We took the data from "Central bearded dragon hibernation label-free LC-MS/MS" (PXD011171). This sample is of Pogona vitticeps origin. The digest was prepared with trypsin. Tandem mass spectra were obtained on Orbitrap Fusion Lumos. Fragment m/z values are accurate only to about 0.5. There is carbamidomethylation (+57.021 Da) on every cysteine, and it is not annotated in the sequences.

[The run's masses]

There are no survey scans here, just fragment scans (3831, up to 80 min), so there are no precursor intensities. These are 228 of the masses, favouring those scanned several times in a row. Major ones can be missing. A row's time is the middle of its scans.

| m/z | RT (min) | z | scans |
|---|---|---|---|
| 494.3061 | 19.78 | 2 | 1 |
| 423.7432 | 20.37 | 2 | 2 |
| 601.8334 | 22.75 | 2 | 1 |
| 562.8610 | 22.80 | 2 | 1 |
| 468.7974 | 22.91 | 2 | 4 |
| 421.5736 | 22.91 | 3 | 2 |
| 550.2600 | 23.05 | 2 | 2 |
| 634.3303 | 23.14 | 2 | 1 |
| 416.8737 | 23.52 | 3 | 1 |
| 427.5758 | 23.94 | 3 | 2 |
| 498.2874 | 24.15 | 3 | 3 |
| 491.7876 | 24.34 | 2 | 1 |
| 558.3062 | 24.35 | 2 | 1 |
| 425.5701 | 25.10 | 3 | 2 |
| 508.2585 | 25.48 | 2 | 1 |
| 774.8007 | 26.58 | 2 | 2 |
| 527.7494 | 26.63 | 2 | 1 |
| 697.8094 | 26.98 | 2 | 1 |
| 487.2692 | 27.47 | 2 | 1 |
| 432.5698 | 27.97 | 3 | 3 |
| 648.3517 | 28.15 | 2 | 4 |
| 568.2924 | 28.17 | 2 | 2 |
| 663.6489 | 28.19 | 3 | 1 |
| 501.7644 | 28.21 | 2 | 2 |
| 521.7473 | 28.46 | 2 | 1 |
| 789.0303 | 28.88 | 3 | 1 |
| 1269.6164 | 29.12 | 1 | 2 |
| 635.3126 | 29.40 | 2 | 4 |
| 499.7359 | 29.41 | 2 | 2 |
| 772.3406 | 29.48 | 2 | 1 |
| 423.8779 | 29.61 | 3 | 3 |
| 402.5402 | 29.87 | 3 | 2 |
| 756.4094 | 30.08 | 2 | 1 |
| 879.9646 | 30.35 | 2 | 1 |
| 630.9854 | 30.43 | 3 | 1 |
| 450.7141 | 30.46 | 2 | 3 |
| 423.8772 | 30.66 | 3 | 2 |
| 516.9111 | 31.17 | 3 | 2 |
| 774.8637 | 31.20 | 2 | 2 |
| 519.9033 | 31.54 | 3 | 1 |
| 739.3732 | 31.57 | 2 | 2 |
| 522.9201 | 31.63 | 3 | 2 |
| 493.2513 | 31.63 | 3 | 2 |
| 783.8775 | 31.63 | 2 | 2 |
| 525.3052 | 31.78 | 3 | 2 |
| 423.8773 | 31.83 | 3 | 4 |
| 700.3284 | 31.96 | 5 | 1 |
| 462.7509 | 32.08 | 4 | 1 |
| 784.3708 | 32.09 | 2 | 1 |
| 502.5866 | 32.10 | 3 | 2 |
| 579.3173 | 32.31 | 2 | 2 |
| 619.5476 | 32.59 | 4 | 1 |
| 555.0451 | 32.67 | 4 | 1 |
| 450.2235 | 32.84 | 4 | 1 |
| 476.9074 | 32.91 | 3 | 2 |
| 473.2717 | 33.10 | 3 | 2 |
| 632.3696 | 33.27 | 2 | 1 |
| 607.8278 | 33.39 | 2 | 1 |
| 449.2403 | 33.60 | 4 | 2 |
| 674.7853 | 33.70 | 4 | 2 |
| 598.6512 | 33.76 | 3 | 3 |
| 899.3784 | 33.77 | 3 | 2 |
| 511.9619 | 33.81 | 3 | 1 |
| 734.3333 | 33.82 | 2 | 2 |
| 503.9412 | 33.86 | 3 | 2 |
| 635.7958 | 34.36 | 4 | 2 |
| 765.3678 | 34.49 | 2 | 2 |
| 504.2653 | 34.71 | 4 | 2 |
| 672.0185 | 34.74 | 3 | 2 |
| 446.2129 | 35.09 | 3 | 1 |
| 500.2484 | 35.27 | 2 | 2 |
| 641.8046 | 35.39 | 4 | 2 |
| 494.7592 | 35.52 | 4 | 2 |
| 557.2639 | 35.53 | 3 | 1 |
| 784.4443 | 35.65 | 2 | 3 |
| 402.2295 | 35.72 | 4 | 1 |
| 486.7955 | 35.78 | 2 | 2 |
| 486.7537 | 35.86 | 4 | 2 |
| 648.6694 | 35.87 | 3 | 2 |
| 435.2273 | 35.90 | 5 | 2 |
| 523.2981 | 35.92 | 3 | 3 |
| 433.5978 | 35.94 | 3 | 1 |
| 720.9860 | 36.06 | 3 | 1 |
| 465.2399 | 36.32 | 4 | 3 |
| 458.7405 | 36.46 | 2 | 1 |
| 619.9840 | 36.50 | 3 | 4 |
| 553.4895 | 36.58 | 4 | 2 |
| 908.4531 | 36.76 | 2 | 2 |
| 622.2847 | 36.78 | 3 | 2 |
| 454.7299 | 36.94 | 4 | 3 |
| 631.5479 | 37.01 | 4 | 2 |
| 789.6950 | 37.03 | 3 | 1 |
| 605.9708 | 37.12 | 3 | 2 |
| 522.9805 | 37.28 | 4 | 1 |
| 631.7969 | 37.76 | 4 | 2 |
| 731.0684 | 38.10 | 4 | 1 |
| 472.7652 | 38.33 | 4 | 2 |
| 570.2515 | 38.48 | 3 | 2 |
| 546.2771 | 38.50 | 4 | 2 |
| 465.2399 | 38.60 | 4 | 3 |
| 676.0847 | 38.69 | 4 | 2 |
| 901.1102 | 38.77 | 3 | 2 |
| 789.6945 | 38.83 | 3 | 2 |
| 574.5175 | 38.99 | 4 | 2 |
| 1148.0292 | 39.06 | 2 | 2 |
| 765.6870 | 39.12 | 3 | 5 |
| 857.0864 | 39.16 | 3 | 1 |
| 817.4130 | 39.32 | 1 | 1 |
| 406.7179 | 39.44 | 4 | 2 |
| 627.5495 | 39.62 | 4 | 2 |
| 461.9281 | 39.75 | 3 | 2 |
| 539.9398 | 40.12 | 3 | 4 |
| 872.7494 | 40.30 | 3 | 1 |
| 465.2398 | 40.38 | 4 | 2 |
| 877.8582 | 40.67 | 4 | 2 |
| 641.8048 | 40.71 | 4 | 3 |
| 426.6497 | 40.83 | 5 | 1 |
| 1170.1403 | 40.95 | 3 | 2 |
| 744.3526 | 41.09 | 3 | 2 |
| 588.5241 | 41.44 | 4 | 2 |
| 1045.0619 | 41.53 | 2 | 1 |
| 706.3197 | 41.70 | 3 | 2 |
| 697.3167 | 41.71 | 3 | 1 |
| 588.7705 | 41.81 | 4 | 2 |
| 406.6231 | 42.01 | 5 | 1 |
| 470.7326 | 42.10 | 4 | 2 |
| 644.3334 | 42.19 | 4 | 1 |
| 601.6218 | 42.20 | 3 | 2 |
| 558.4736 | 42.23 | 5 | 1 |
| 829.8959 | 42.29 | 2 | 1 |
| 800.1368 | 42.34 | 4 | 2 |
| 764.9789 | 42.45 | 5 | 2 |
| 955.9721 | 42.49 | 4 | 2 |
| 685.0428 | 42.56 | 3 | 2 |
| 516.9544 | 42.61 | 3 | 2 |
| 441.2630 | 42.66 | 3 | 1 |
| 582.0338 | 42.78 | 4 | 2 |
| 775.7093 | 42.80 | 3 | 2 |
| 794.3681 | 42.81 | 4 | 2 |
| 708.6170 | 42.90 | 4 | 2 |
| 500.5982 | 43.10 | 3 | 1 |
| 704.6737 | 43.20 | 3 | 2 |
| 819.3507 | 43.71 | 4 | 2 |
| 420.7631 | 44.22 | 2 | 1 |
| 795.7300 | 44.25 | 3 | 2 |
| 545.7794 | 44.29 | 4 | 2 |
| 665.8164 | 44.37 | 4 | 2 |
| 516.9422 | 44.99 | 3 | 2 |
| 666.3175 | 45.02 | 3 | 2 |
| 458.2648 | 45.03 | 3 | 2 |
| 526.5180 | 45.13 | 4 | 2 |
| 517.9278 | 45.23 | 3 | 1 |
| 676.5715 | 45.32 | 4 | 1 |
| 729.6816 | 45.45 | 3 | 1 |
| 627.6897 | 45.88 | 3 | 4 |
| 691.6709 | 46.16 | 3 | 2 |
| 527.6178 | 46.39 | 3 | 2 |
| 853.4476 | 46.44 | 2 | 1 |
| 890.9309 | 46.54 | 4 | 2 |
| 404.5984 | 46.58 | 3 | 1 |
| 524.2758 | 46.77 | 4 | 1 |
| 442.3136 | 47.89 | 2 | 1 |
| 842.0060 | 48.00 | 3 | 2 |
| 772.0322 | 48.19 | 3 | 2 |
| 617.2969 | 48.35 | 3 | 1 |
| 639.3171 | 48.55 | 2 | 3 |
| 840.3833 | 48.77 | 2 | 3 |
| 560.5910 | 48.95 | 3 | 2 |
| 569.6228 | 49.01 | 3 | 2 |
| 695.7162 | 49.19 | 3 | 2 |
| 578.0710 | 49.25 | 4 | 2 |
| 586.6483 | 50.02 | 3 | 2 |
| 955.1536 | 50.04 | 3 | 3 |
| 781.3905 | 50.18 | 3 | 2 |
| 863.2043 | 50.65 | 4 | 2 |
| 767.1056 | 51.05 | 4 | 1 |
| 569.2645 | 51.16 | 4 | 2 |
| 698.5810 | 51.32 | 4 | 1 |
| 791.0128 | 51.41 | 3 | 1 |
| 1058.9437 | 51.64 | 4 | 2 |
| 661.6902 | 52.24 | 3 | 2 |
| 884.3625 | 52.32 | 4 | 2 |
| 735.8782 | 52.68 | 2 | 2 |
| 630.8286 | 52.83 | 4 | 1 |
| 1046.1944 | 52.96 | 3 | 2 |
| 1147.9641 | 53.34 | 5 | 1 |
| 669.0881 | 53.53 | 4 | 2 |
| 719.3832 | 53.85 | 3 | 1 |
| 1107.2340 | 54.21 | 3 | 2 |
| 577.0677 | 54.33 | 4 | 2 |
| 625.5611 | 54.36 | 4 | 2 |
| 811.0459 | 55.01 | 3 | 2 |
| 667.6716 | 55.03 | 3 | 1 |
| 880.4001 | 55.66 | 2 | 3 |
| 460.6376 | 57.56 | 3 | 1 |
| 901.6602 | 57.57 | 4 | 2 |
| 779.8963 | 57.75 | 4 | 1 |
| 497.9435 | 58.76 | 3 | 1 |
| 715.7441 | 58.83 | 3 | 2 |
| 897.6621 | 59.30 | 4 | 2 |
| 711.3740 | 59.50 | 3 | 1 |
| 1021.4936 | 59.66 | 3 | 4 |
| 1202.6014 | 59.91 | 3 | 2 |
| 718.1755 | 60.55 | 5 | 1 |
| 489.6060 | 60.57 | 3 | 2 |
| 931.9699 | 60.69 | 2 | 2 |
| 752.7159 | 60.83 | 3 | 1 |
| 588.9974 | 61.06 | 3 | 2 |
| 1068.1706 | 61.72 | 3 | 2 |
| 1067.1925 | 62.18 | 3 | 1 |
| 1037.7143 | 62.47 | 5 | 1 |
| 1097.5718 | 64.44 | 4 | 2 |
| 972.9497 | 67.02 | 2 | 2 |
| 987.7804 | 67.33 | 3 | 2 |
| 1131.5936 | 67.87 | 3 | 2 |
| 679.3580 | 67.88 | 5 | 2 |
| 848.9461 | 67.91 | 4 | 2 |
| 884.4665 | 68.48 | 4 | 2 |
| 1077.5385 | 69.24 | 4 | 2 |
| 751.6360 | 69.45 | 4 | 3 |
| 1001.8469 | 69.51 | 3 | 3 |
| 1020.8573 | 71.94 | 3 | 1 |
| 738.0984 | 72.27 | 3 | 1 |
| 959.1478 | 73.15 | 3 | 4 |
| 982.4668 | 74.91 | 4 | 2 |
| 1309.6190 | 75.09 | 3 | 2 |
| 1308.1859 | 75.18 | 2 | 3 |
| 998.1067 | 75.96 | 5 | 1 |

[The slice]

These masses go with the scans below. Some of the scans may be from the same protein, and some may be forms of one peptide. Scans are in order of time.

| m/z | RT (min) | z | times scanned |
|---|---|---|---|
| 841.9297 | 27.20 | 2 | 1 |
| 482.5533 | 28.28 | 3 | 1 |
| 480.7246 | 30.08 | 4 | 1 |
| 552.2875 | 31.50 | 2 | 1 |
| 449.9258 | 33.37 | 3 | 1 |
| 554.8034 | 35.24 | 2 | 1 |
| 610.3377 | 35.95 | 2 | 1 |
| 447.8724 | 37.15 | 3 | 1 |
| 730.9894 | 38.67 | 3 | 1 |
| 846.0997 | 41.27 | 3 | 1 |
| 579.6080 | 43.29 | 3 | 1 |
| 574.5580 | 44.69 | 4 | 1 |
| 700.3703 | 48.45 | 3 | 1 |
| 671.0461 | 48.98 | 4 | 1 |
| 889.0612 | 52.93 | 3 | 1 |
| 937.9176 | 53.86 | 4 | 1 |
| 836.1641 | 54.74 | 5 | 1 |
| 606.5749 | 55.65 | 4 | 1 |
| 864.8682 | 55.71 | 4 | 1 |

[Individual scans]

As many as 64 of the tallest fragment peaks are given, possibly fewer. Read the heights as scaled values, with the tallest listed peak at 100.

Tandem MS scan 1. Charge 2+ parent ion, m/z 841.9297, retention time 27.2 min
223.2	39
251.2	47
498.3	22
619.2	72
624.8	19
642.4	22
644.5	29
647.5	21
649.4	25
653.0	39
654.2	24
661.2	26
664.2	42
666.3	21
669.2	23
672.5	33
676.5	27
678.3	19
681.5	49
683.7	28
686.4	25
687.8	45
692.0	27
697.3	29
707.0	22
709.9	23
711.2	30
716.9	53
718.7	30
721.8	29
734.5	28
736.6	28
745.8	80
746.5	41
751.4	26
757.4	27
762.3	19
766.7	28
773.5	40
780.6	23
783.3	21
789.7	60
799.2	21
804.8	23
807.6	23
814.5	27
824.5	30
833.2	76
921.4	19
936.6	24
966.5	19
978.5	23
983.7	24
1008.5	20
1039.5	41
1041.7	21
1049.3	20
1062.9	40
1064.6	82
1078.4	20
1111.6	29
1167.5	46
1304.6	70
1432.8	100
What each peak is: y6 619.2 | y9 1039.5 | y10 1167.5 | y11 1304.6 | y11++ 653.0 | y12 1432.8 | y12++ 716.9 | y13++ 773.5 | b2 251.2 | b5 644.5 | b6 807.6 | b7 936.6 | b8 1064.6 | b11++ 681.5 | b13++ 789.7 | b4-H2O 498.3 | a2 223.2 | parent-H2O++ 833.2
Candidate peptides:
1. HIKHKYEKPAEESS - firm, 99%
Protein: Complex III subunit 9 (UQCR10, A0A6J0UBC0)

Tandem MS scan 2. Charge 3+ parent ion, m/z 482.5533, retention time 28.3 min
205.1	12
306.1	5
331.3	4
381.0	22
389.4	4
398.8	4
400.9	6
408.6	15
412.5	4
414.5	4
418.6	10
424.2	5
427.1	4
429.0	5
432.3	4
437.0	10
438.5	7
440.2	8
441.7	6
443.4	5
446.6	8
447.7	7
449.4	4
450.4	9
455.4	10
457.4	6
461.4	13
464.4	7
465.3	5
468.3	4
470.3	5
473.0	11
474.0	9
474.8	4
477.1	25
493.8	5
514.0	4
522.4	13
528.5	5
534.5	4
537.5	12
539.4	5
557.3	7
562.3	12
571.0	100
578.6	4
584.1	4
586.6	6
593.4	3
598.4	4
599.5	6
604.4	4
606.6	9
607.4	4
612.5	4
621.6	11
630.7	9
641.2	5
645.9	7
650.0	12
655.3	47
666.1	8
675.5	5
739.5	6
What each peak is: y2 331.3 | y4 557.3 | y10++ 522.4 | y11++ 571.0 | y12++ 621.6 | y13++ 650.0 | b2 205.1 | b3 306.1 | b9++ or y11+++ 381.0
Candidate peptides:
1. M(+15.99)GTPGGEGGEPERR - firm, 99%
Protein: LIM and SH3 domain protein 1 (LASP1, A0A6J0TMZ9)

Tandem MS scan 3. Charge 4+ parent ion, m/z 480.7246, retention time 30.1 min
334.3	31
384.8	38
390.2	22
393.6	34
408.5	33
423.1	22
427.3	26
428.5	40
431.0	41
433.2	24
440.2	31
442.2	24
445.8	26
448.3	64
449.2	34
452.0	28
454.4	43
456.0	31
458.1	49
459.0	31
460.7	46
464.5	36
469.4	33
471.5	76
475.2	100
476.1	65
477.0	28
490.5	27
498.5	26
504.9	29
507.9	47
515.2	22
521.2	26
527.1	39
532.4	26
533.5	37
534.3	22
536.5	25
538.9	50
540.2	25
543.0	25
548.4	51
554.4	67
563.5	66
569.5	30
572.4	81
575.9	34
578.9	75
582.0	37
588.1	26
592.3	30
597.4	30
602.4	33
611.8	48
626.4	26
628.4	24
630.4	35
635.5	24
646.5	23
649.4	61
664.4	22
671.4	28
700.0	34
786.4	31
What each peak is: y3 390.2 | y5 548.4 | y6 649.4 | y7 786.4 | y9++ 507.9 | y10++ 572.4 | b6 630.4
Candidate peptides:
1. LKSEDGM(+15.99)EVEHTGTQSR - firm, 99%
Protein: Neuroblast differentiation-associated protein AHNAK (AHNAK, A0ABM5F573)

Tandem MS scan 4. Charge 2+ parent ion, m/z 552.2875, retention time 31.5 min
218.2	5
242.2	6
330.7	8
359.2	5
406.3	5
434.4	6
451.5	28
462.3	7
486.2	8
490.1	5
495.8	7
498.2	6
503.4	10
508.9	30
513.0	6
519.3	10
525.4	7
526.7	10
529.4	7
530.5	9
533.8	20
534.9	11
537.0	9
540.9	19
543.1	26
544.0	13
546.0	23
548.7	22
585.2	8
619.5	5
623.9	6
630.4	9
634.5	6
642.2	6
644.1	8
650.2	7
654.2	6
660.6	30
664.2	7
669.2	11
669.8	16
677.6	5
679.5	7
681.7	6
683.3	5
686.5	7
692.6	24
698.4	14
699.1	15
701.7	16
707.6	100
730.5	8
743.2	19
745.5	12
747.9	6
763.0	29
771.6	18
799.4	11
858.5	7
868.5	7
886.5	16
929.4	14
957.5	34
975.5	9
What each peak is: -
Candidate peptides: no confident match

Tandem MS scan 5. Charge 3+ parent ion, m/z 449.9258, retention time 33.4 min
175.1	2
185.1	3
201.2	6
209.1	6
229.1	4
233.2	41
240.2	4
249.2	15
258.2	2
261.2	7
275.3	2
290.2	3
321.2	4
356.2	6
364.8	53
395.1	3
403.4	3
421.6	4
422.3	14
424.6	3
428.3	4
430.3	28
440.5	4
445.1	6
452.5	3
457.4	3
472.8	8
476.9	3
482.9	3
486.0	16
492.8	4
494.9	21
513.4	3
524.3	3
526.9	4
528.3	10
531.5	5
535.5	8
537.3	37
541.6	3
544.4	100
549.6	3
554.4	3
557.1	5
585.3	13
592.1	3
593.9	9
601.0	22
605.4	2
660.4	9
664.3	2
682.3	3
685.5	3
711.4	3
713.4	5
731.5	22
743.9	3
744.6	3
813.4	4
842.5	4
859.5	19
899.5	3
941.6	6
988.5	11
What each peak is: y2 275.3 | y3 403.4 | y4 531.5 | y5 660.4 | y6 731.5 | y7 859.5 | y7++ 430.3 | y8 988.5 | y8++ 494.9 | y9++ 544.4 | y10++ 601.0 | b2 261.2 | b9++ 537.3 | y2-NH3 258.2 | y6-H2O 713.4 | y8-H2O++ 486.0 | y9-H2O++ 535.5 | b9-H2O++ 528.3 | a2 233.2
Candidate peptides:
1. FIVEKAEQQKK - firm, 99%
Protein: Prohibitin (PHB1, A0A6J0VCA7)

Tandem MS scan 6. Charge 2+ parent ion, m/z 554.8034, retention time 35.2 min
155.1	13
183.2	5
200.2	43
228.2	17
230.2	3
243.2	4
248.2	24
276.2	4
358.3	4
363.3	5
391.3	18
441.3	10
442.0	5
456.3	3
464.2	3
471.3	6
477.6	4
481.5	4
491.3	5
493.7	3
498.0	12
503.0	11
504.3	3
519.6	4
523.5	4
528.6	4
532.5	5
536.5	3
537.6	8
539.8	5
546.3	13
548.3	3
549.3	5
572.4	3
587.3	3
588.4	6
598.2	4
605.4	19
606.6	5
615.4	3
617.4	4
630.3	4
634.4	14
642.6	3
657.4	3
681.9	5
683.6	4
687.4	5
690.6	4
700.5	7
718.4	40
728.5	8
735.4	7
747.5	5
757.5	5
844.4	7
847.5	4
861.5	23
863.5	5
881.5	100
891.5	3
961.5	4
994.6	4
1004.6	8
What each peak is: y2 248.2 | y4 491.3 | y5 605.4 | y6 718.4 | y7 881.5 | y7++ 441.3 | y8 994.6 | y8++ 498.0 | b2 228.2 | b3 391.3 | b7 861.5 | y2-H2O 230.2 | y5-H2O 587.3 | y5-NH3 588.4 | y6-H2O 700.5 | y7-H2O 863.5 | b6-H2O 728.5 | b7-NH3 844.4 | a2 200.2
Candidate peptides:
1. NLYINKDTK - firm, 99%
Protein: Succinate--CoA ligase [ADP/GDP-forming] subunit alpha, mitochondrial (SUCLG1, A0A6J0VF83)

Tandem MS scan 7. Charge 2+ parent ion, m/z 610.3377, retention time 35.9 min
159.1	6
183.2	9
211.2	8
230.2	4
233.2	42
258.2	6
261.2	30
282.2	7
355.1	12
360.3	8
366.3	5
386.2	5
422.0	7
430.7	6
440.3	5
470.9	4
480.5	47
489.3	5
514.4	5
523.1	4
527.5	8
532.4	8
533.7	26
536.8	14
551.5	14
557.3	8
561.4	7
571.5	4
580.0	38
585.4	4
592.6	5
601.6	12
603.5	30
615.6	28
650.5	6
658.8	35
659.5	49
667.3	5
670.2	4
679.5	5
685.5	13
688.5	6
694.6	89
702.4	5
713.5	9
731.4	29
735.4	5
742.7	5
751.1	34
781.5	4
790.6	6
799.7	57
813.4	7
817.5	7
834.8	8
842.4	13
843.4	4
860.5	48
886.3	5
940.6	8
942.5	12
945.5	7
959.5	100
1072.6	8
Compared with scan 5, this peptide measures about 128.09 Da lighter. Recurring here: scan 5's b2. Moved by the same mass, divided by the ion's charge: scan 5's y5 to 532.4 (y4 here), y6 to 603.5 (y5 here), y7 to 731.4 (y6 here), y7++ to 366.3 (y6++ here), y8 to 860.5 (y7 here).
What each peak is: y4 532.4 | y5 603.5 | y6 731.4 | y6++ 366.3 | y7 860.5 | y7++ 430.7 | y8 959.5 | y8++ 480.5 | y9 1072.6 | y9++ 536.8 | b2 261.2 | b3 360.3 | b4 489.3 | b6 688.5 | b7 817.5 | b8 945.5 | y2-NH3 258.2 | y3-NH3 386.2 | y5-H2O 585.4 | y6-H2O 713.5 | y7-H2O 842.4 | y8-NH3 942.5 | a2 233.2 | parent-H2O++ 601.6
Candidate peptides:
1. FIVEKAEQQK - firm, 99%
Protein: Prohibitin (PHB1, A0A6J0VCA7)

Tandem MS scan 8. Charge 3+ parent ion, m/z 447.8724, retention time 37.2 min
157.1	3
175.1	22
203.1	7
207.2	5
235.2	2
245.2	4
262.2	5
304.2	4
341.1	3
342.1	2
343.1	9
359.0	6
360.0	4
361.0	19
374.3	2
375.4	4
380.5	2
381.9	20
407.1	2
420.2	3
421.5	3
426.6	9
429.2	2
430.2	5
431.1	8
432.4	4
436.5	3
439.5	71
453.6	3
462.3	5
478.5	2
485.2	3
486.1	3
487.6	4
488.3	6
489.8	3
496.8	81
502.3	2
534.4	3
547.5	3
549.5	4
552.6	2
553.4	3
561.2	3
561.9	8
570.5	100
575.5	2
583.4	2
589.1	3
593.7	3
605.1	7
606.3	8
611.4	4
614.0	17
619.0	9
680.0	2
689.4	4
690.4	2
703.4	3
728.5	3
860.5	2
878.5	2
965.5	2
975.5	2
What each peak is: y1 175.1 | y2 262.2 | y3 375.4 | y4 462.3 | y5 549.5 | y6 606.3 | y7++ 381.9 | y8++ 439.5 | y9++ 496.8 | y10++ 570.5 | y11++ 614.0 | b2 203.1 | y1-H2O 157.1
Candidate peptides:
1. DSFDDRGSSLSR - firm, 99%
Protein: Matrin-3 isoform X1 (MATR3, A0A6J0T8A5)

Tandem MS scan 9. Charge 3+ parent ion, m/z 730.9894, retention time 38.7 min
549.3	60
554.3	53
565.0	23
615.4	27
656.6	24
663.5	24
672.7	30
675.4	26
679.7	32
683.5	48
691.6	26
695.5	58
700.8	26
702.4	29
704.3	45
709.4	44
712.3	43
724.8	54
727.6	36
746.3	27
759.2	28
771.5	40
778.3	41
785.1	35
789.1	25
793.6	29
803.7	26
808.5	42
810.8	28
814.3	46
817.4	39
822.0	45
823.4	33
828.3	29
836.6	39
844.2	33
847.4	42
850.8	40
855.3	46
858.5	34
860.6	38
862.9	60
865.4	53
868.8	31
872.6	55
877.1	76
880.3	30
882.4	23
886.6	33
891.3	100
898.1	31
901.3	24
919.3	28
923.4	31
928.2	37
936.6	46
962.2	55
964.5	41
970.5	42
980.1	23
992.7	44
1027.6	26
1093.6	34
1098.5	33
What each peak is: y5 554.3 | y6 683.5 | y8 855.3 | y9 970.5 | y10 1098.5 | b5 663.5 | b6 778.3 | b7 865.4 | b8 964.5 | b9 1093.6
Candidate peptides:
1. VREDYDSVEQDGDEPGPQR - firm, 99%
Protein: RNA-binding protein 8A (RBM8A, A0A6J0SA40)

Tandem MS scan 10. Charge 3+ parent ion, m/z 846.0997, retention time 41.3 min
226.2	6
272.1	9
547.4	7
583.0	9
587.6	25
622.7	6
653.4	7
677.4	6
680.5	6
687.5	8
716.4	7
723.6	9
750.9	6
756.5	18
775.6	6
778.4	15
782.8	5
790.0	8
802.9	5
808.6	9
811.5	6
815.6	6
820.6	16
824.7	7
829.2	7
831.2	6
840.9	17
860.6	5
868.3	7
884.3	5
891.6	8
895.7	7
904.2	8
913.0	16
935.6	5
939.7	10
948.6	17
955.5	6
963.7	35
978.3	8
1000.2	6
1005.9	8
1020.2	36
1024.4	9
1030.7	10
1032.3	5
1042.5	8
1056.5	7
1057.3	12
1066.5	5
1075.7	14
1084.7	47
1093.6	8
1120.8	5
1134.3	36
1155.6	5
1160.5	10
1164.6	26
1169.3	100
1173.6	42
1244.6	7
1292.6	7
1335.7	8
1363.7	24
What each peak is: y6 677.4 | y7 778.4 | y8 891.6 | y9 948.6 | y11 1173.6 | y11++ 587.6 | y12 1244.6 | y20++ 1056.5 | y21++ 1120.8 | y22++ 1169.3 | b12 1292.6 | b13 1363.7 | y2-NH3 272.1 | y11-H2O 1155.6 | y18-H2O++ 963.7
Candidate peptides:
1. AQPQAPRQQESAAPQGLTSSTLNR - good, 90%
Protein: Endothelial cell-selective adhesion molecule (ESAM, A0ABM5EP72)

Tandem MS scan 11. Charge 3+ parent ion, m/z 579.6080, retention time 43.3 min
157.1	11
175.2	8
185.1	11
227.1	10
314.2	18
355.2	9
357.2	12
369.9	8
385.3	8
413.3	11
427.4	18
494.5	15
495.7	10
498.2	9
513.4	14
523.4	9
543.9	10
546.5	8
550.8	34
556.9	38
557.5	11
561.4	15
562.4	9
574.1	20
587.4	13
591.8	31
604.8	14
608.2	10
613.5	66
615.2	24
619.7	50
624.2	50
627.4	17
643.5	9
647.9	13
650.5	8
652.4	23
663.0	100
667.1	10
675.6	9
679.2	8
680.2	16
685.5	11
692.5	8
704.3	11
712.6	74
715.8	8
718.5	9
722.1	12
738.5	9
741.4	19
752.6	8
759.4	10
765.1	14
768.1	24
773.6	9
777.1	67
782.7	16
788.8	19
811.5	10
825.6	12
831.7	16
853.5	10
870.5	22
What each peak is: y1 175.2 | y3 494.5 | y5 738.5 | y6 853.5 | y8++ 513.4 | y9++ 556.9 | y10++ 613.5 | y11++ 663.0 | y13++ 777.1 | y14++ 825.6 | y14+++ 550.8 | b2 185.1 | b3 314.2 | b4 413.3 | b8++ or a4 385.3 | y12++ or b7 712.6
Candidate peptides:
1. SPEVVLSGDDEDYRR - firm, 99%
Protein: Neuroblast differentiation-associated protein AHNAK (AHNAK, A0ABM5F573)

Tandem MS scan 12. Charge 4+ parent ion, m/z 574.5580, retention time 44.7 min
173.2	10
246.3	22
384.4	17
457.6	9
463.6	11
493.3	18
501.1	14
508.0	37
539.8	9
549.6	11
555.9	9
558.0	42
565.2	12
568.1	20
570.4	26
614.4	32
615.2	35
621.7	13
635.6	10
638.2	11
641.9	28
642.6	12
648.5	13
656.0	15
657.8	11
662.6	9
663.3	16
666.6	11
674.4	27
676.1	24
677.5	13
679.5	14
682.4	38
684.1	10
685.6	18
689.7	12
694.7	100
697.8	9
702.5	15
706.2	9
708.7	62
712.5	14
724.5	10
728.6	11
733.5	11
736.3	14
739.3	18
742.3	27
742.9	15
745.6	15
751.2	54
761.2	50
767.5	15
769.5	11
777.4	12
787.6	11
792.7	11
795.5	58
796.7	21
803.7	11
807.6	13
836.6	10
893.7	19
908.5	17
What each peak is: y2 246.3 | y11++ 614.4 | y12++ 694.7 | y13++ 751.2 | y14++ 807.6 | y16++ 893.7 | y19+++ 708.7 | b2 173.2 | b7 682.4 | b8 795.5 | b9 908.5 | b12++ 656.0 | b8-H2O 777.4 | y10++ or y15+++ 558.0 | parent-H2O++++ 570.4 | b8 M+1 796.7
Candidate peptides:
1. ATVTHDGILCLEAPRTGKEVK - firm, 99%
Protein: Heat shock protein beta-2 isoform X2 (HSPB2, A0ABM5EQF8)

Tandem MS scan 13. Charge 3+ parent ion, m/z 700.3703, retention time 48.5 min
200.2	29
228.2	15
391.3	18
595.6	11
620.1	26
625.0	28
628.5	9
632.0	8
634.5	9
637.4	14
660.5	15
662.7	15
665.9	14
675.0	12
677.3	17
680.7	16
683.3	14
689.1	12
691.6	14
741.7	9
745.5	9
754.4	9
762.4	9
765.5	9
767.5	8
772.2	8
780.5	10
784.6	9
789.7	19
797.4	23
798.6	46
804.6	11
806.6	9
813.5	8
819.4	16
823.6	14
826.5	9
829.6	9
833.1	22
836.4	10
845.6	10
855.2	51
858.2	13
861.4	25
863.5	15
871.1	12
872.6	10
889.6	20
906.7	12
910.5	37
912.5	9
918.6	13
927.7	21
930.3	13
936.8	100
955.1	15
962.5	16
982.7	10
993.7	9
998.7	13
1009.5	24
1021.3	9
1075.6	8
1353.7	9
Compared with scan 6, the neutral mass is about 990.50 Da heavier. The peaks in common include scan 6's b2, b3 and b7. Shifted by that mass, divided by the ion's charge: scan 6's y7++ to 936.8 (y16++ here).
What each peak is: y6 637.4 | y7 797.4 | y8 910.5 | y9 1009.5 | y11++ 620.1 | y12 1353.7 | y12++ 677.3 | y13++ 741.7 | y14++ 798.6 | y15++ 855.2 | y16++ 936.8 | y16+++ 625.0 | y17+++ 662.7 | b2 228.2 | b3 391.3 | b7 861.4 | b8 962.5 | b10++ 595.6 | a2 200.2
Candidate peptides:
1. NLYINKDTKVICQGFTGK - firm, 99%
Protein: Succinate--CoA ligase [ADP/GDP-forming] subunit alpha, mitochondrial (SUCLG1, A0A6J0VF83)

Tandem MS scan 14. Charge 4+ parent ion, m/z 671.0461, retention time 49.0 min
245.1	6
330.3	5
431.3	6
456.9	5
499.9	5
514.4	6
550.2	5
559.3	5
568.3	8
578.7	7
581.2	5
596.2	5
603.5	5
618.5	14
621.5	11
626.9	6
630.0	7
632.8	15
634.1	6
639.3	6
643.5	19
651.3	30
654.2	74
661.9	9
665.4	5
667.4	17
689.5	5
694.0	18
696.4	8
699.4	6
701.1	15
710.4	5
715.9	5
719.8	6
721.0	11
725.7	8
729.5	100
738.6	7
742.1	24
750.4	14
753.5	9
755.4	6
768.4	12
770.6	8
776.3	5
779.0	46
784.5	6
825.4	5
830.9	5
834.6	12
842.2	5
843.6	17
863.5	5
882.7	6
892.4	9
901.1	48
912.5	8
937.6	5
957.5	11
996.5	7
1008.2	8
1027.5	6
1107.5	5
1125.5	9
What each peak is: y3 431.3 | y4 559.3 | y5 696.4 | y6 825.4 | y7 912.5 | y7++ 456.9 | y8 1027.5 | y10++ 643.5 | y11++ 701.1 | y12++ 729.5 | y13++ 779.0 | y14++ 843.6 | y15++ 901.1 | y16++ 957.5 | y17++ 1008.2 | b5 568.3 | b6 667.4 | b7 768.4 | b9 996.5 | b10 1125.5 | y14-H2O++ 834.6 | b5-H2O 550.2 | b7-H2O 750.4 | b8-H2O 863.5 | b10-H2O 1107.5 | y15-NH3++ or y15-H2O++ 892.4
Candidate peptides:
1. SM(+15.99)EGFVTLDEVGDEEDSEHQKQR - firm, 99%
Protein: Matrin-3 isoform X1 (MATR3, A0A6J0T8A5)

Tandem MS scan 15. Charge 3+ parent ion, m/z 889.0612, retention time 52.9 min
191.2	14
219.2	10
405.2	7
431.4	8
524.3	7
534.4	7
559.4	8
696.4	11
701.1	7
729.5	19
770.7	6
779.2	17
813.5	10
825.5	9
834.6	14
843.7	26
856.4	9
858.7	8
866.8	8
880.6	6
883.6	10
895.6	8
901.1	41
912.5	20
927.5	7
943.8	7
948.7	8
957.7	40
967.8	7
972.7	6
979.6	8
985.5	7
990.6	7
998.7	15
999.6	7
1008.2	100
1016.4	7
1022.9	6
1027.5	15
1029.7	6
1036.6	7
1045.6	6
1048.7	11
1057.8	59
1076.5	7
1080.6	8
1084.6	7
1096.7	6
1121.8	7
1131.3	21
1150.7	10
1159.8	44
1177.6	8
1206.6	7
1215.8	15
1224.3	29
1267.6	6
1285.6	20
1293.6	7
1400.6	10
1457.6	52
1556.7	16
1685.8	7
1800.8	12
Compared with scan 14, the neutral mass is about 15.99 Da lighter. The peaks in common include that scan's y8, y11++, y12++, y13++, y14++, y15++, y16++ and y17++.
What each peak is: y3 431.4 | y4 559.4 | y5 696.4 | y6 825.5 | y7 912.5 | y8 1027.5 | y10 1285.6 | y11 1400.6 | y11++ 701.1 | y12 1457.6 | y12++ 729.5 | y13 1556.7 | y13++ 779.2 | y14 1685.8 | y14++ 843.7 | y15 1800.8 | y15++ 901.1 | y16++ 957.7 | y17++ 1008.2 | y18++ 1057.8 | y19++ 1131.3 | y20++ 1159.8 | y21++ 1224.3 | b2 219.2 | b4 405.2 | b18++ 985.5 | y10-H2O 1267.6 | y14-H2O++ 834.6 | y18-H2O++ 1048.7 | y20-H2O++ 1150.7 | b5-H2O 534.4 | a2 191.2 | a5 524.3
Candidate peptides:
1. SMEGFVTLDEVGDEEDSEHQKQR - firm, 99%
Protein: Matrin-3 isoform X1 (MATR3, A0A6J0T8A5)

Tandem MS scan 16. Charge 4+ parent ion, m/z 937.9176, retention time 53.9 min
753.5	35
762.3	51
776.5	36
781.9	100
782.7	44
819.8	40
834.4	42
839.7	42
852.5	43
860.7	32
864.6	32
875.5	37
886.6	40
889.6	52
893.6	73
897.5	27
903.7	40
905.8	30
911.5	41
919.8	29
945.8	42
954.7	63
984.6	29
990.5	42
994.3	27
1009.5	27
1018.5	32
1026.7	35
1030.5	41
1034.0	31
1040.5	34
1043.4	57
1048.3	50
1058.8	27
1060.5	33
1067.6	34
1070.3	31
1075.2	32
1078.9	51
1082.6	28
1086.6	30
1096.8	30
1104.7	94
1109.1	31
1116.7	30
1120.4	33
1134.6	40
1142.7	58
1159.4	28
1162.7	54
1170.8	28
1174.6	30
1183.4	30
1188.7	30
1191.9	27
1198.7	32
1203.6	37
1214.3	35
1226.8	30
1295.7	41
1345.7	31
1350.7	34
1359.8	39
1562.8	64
What each peak is: y6 776.5 | y7 875.5 | y8 990.5 | y9 1104.7 | y10 1203.6 | y11 1350.7 | y13 1562.8 | y19++ 1162.7 | b8 753.5 | b9 852.5 | b11 1067.6 | b22++ 1142.7 | y21++ or y33+++ 1226.8
Candidate peptides:
1. ATAGHTITVSQDDGADDWETDPDFVNDVSEKEQR - firm, 99%
Protein: Src substrate cortactin isoform X1 (CTTN, A0ABM5F9F7)

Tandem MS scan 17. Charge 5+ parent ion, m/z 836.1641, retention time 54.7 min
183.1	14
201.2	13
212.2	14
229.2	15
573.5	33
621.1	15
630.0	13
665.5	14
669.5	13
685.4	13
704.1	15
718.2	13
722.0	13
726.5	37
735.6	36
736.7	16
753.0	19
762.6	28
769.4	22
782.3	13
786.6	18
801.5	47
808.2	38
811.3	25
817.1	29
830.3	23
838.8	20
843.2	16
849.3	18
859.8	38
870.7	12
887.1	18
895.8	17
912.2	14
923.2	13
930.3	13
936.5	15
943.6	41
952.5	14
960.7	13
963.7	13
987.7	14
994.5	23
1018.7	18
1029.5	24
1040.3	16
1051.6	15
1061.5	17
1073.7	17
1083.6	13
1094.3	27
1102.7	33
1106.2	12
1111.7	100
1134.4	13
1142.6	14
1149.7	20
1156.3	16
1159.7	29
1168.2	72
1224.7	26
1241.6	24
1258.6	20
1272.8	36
What each peak is: y9 1134.4 | y16++ 1018.7 | y18++ 1111.7 | y19++ 1168.2 | y21++ 1272.8 | y21+++ 849.3 | b10 1258.6 | b10++ 630.0 | b12++ 735.6 | y8-H2O 1029.5 | b10-NH3 1241.6 | y20++ or y30+++ 1224.7
Candidate peptides:
1. QVYDSKYCLTPNYPIIGEDEDQYNHSHHNFYNSE - good, 90%
Protein: Calponin (CNN1, A0ABM5FQM1)

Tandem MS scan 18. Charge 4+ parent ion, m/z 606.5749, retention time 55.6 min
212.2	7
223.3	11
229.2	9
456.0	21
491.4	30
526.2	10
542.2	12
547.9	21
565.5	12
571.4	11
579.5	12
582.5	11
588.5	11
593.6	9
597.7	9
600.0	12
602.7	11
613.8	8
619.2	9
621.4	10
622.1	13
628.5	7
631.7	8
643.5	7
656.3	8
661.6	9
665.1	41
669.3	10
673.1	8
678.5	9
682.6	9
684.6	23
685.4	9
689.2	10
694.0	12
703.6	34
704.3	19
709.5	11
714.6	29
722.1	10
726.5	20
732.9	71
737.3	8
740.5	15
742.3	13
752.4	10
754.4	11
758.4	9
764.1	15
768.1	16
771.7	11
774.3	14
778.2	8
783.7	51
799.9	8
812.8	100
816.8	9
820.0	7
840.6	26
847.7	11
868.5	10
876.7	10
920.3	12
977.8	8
What each peak is: y5 582.5 | y7 754.4 | y10++ 491.4 | y12++ 621.4 | y13++ 665.1 | y14++ 714.6 | y15++ 764.1 | y16++ 812.8 | y17++ 876.7 | y18++ 920.3 | y19++ 977.8 | y21+++ 703.6 | y22+++ 732.9 | b2 229.2 | b14++ 722.1 | b2-NH3 212.2
Candidate peptides:
1. NNSGPDSKPVVSFIAGVTAPPGRR - firm, 99%
Protein: Succinate--CoA ligase [ADP/GDP-forming] subunit alpha, mitochondrial (SUCLG1, A0A6J0VF83)

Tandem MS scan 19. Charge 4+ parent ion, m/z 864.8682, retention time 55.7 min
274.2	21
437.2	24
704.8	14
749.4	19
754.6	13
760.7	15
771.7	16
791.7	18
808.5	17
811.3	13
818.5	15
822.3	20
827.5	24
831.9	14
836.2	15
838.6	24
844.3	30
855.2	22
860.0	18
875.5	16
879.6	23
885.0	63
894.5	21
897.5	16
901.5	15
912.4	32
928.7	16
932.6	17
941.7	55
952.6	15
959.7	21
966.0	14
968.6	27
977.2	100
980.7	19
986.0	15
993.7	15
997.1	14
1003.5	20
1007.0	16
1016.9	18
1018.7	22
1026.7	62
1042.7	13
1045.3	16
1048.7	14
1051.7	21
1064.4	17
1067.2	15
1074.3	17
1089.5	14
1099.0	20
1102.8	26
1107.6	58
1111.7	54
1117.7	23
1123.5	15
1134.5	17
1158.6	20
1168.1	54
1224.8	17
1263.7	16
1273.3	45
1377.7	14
Against scan 17, the neutral mass is about 720.34 Da lighter. Recurring here: that scan's y9, y16++, y18++ and y19++.
What each peak is: y9 1134.5 | y16++ 1018.7 | y18++ 1111.7 | y19++ 1168.1 | y20++ 1224.8 | y21++ 1273.3 | y23+++ 941.7 | y26+++ 1045.3 | b3 437.2 | b6 749.4 | b7 912.4
Candidate peptides:
1. YCLTPNYPIIGEDEDQYNHSHHNFYNSE - good, 90%
Protein: Calponin (CNN1, A0ABM5FQM1)

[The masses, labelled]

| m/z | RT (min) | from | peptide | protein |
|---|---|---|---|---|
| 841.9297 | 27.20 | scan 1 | HIKHKYEKPAEESS | UQCR10 |
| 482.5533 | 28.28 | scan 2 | M(+15.99)GTPGGEGGEPERR | LASP1 |
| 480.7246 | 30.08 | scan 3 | LKSEDGM(+15.99)EVEHTGTQSR | AHNAK |
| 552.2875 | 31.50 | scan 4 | unlabelled | - |
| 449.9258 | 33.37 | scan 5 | FIVEKAEQQKK | PHB1 |
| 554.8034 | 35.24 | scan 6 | NLYINKDTK | SUCLG1 |
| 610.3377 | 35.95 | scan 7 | FIVEKAEQQK | PHB1 |
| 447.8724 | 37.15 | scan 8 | DSFDDRGSSLSR | MATR3 |
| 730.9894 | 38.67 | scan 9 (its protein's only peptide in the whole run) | VREDYDSVEQDGDEPGPQR | RBM8A (rests on one peptide) |
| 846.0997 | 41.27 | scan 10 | AQPQAPRQQESAAPQGLTSSTLNR | ESAM |
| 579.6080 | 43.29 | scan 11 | SPEVVLSGDDEDYRR | AHNAK |
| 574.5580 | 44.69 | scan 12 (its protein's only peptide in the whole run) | ATVTHDGILCLEAPRTGKEVK | HSPB2 (rests on one peptide) |
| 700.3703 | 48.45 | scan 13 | NLYINKDTKVICQGFTGK | SUCLG1 |
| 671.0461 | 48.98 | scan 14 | SM(+15.99)EGFVTLDEVGDEEDSEHQKQR | MATR3 |
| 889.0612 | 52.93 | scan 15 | SMEGFVTLDEVGDEEDSEHQKQR | MATR3 |
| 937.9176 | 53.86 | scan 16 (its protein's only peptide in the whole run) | ATAGHTITVSQDDGADDWETDPDFVNDVSEKEQR | CTTN (rests on one peptide) |
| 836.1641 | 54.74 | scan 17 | QVYDSKYCLTPNYPIIGEDEDQYNHSHHNFYNSE | CNN1 |
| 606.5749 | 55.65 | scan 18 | NNSGPDSKPVVSFIAGVTAPPGRR | SUCLG1 |
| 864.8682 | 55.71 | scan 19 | YCLTPNYPIIGEDEDQYNHSHHNFYNSE | CNN1 |

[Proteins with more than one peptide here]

- Scans 3 and 11: 2 peptides of Neuroblast differentiation-associated protein AHNAK (AHNAK, A0ABM5F573). These scans cover residues 111-125 and 135-151 of its 5616 residues.
- Scans 5 and 7: 2 peptides of Prohibitin (PHB1, A0A6J0VCA7). These scans cover residues 198-208 of its 272 residues.
- Scans 6, 13 and 18: 3 peptides of Succinate--CoA ligase [ADP/GDP-forming] subunit alpha, mitochondrial (SUCLG1, A0A6J0VF83). These scans cover residues 32-49 and 256-279 of its 329 residues.
- Scans 8, 14 and 15: 2 peptides of Matrin-3 isoform X1 (MATR3, A0A6J0T8A5). These scans cover residues 188-199 and 719-741 of its 883 residues.
- Scans 17 and 19: 2 peptides of Calponin (CNN1, A0ABM5FQM1). These scans cover residues 266-299 of its 299 residues.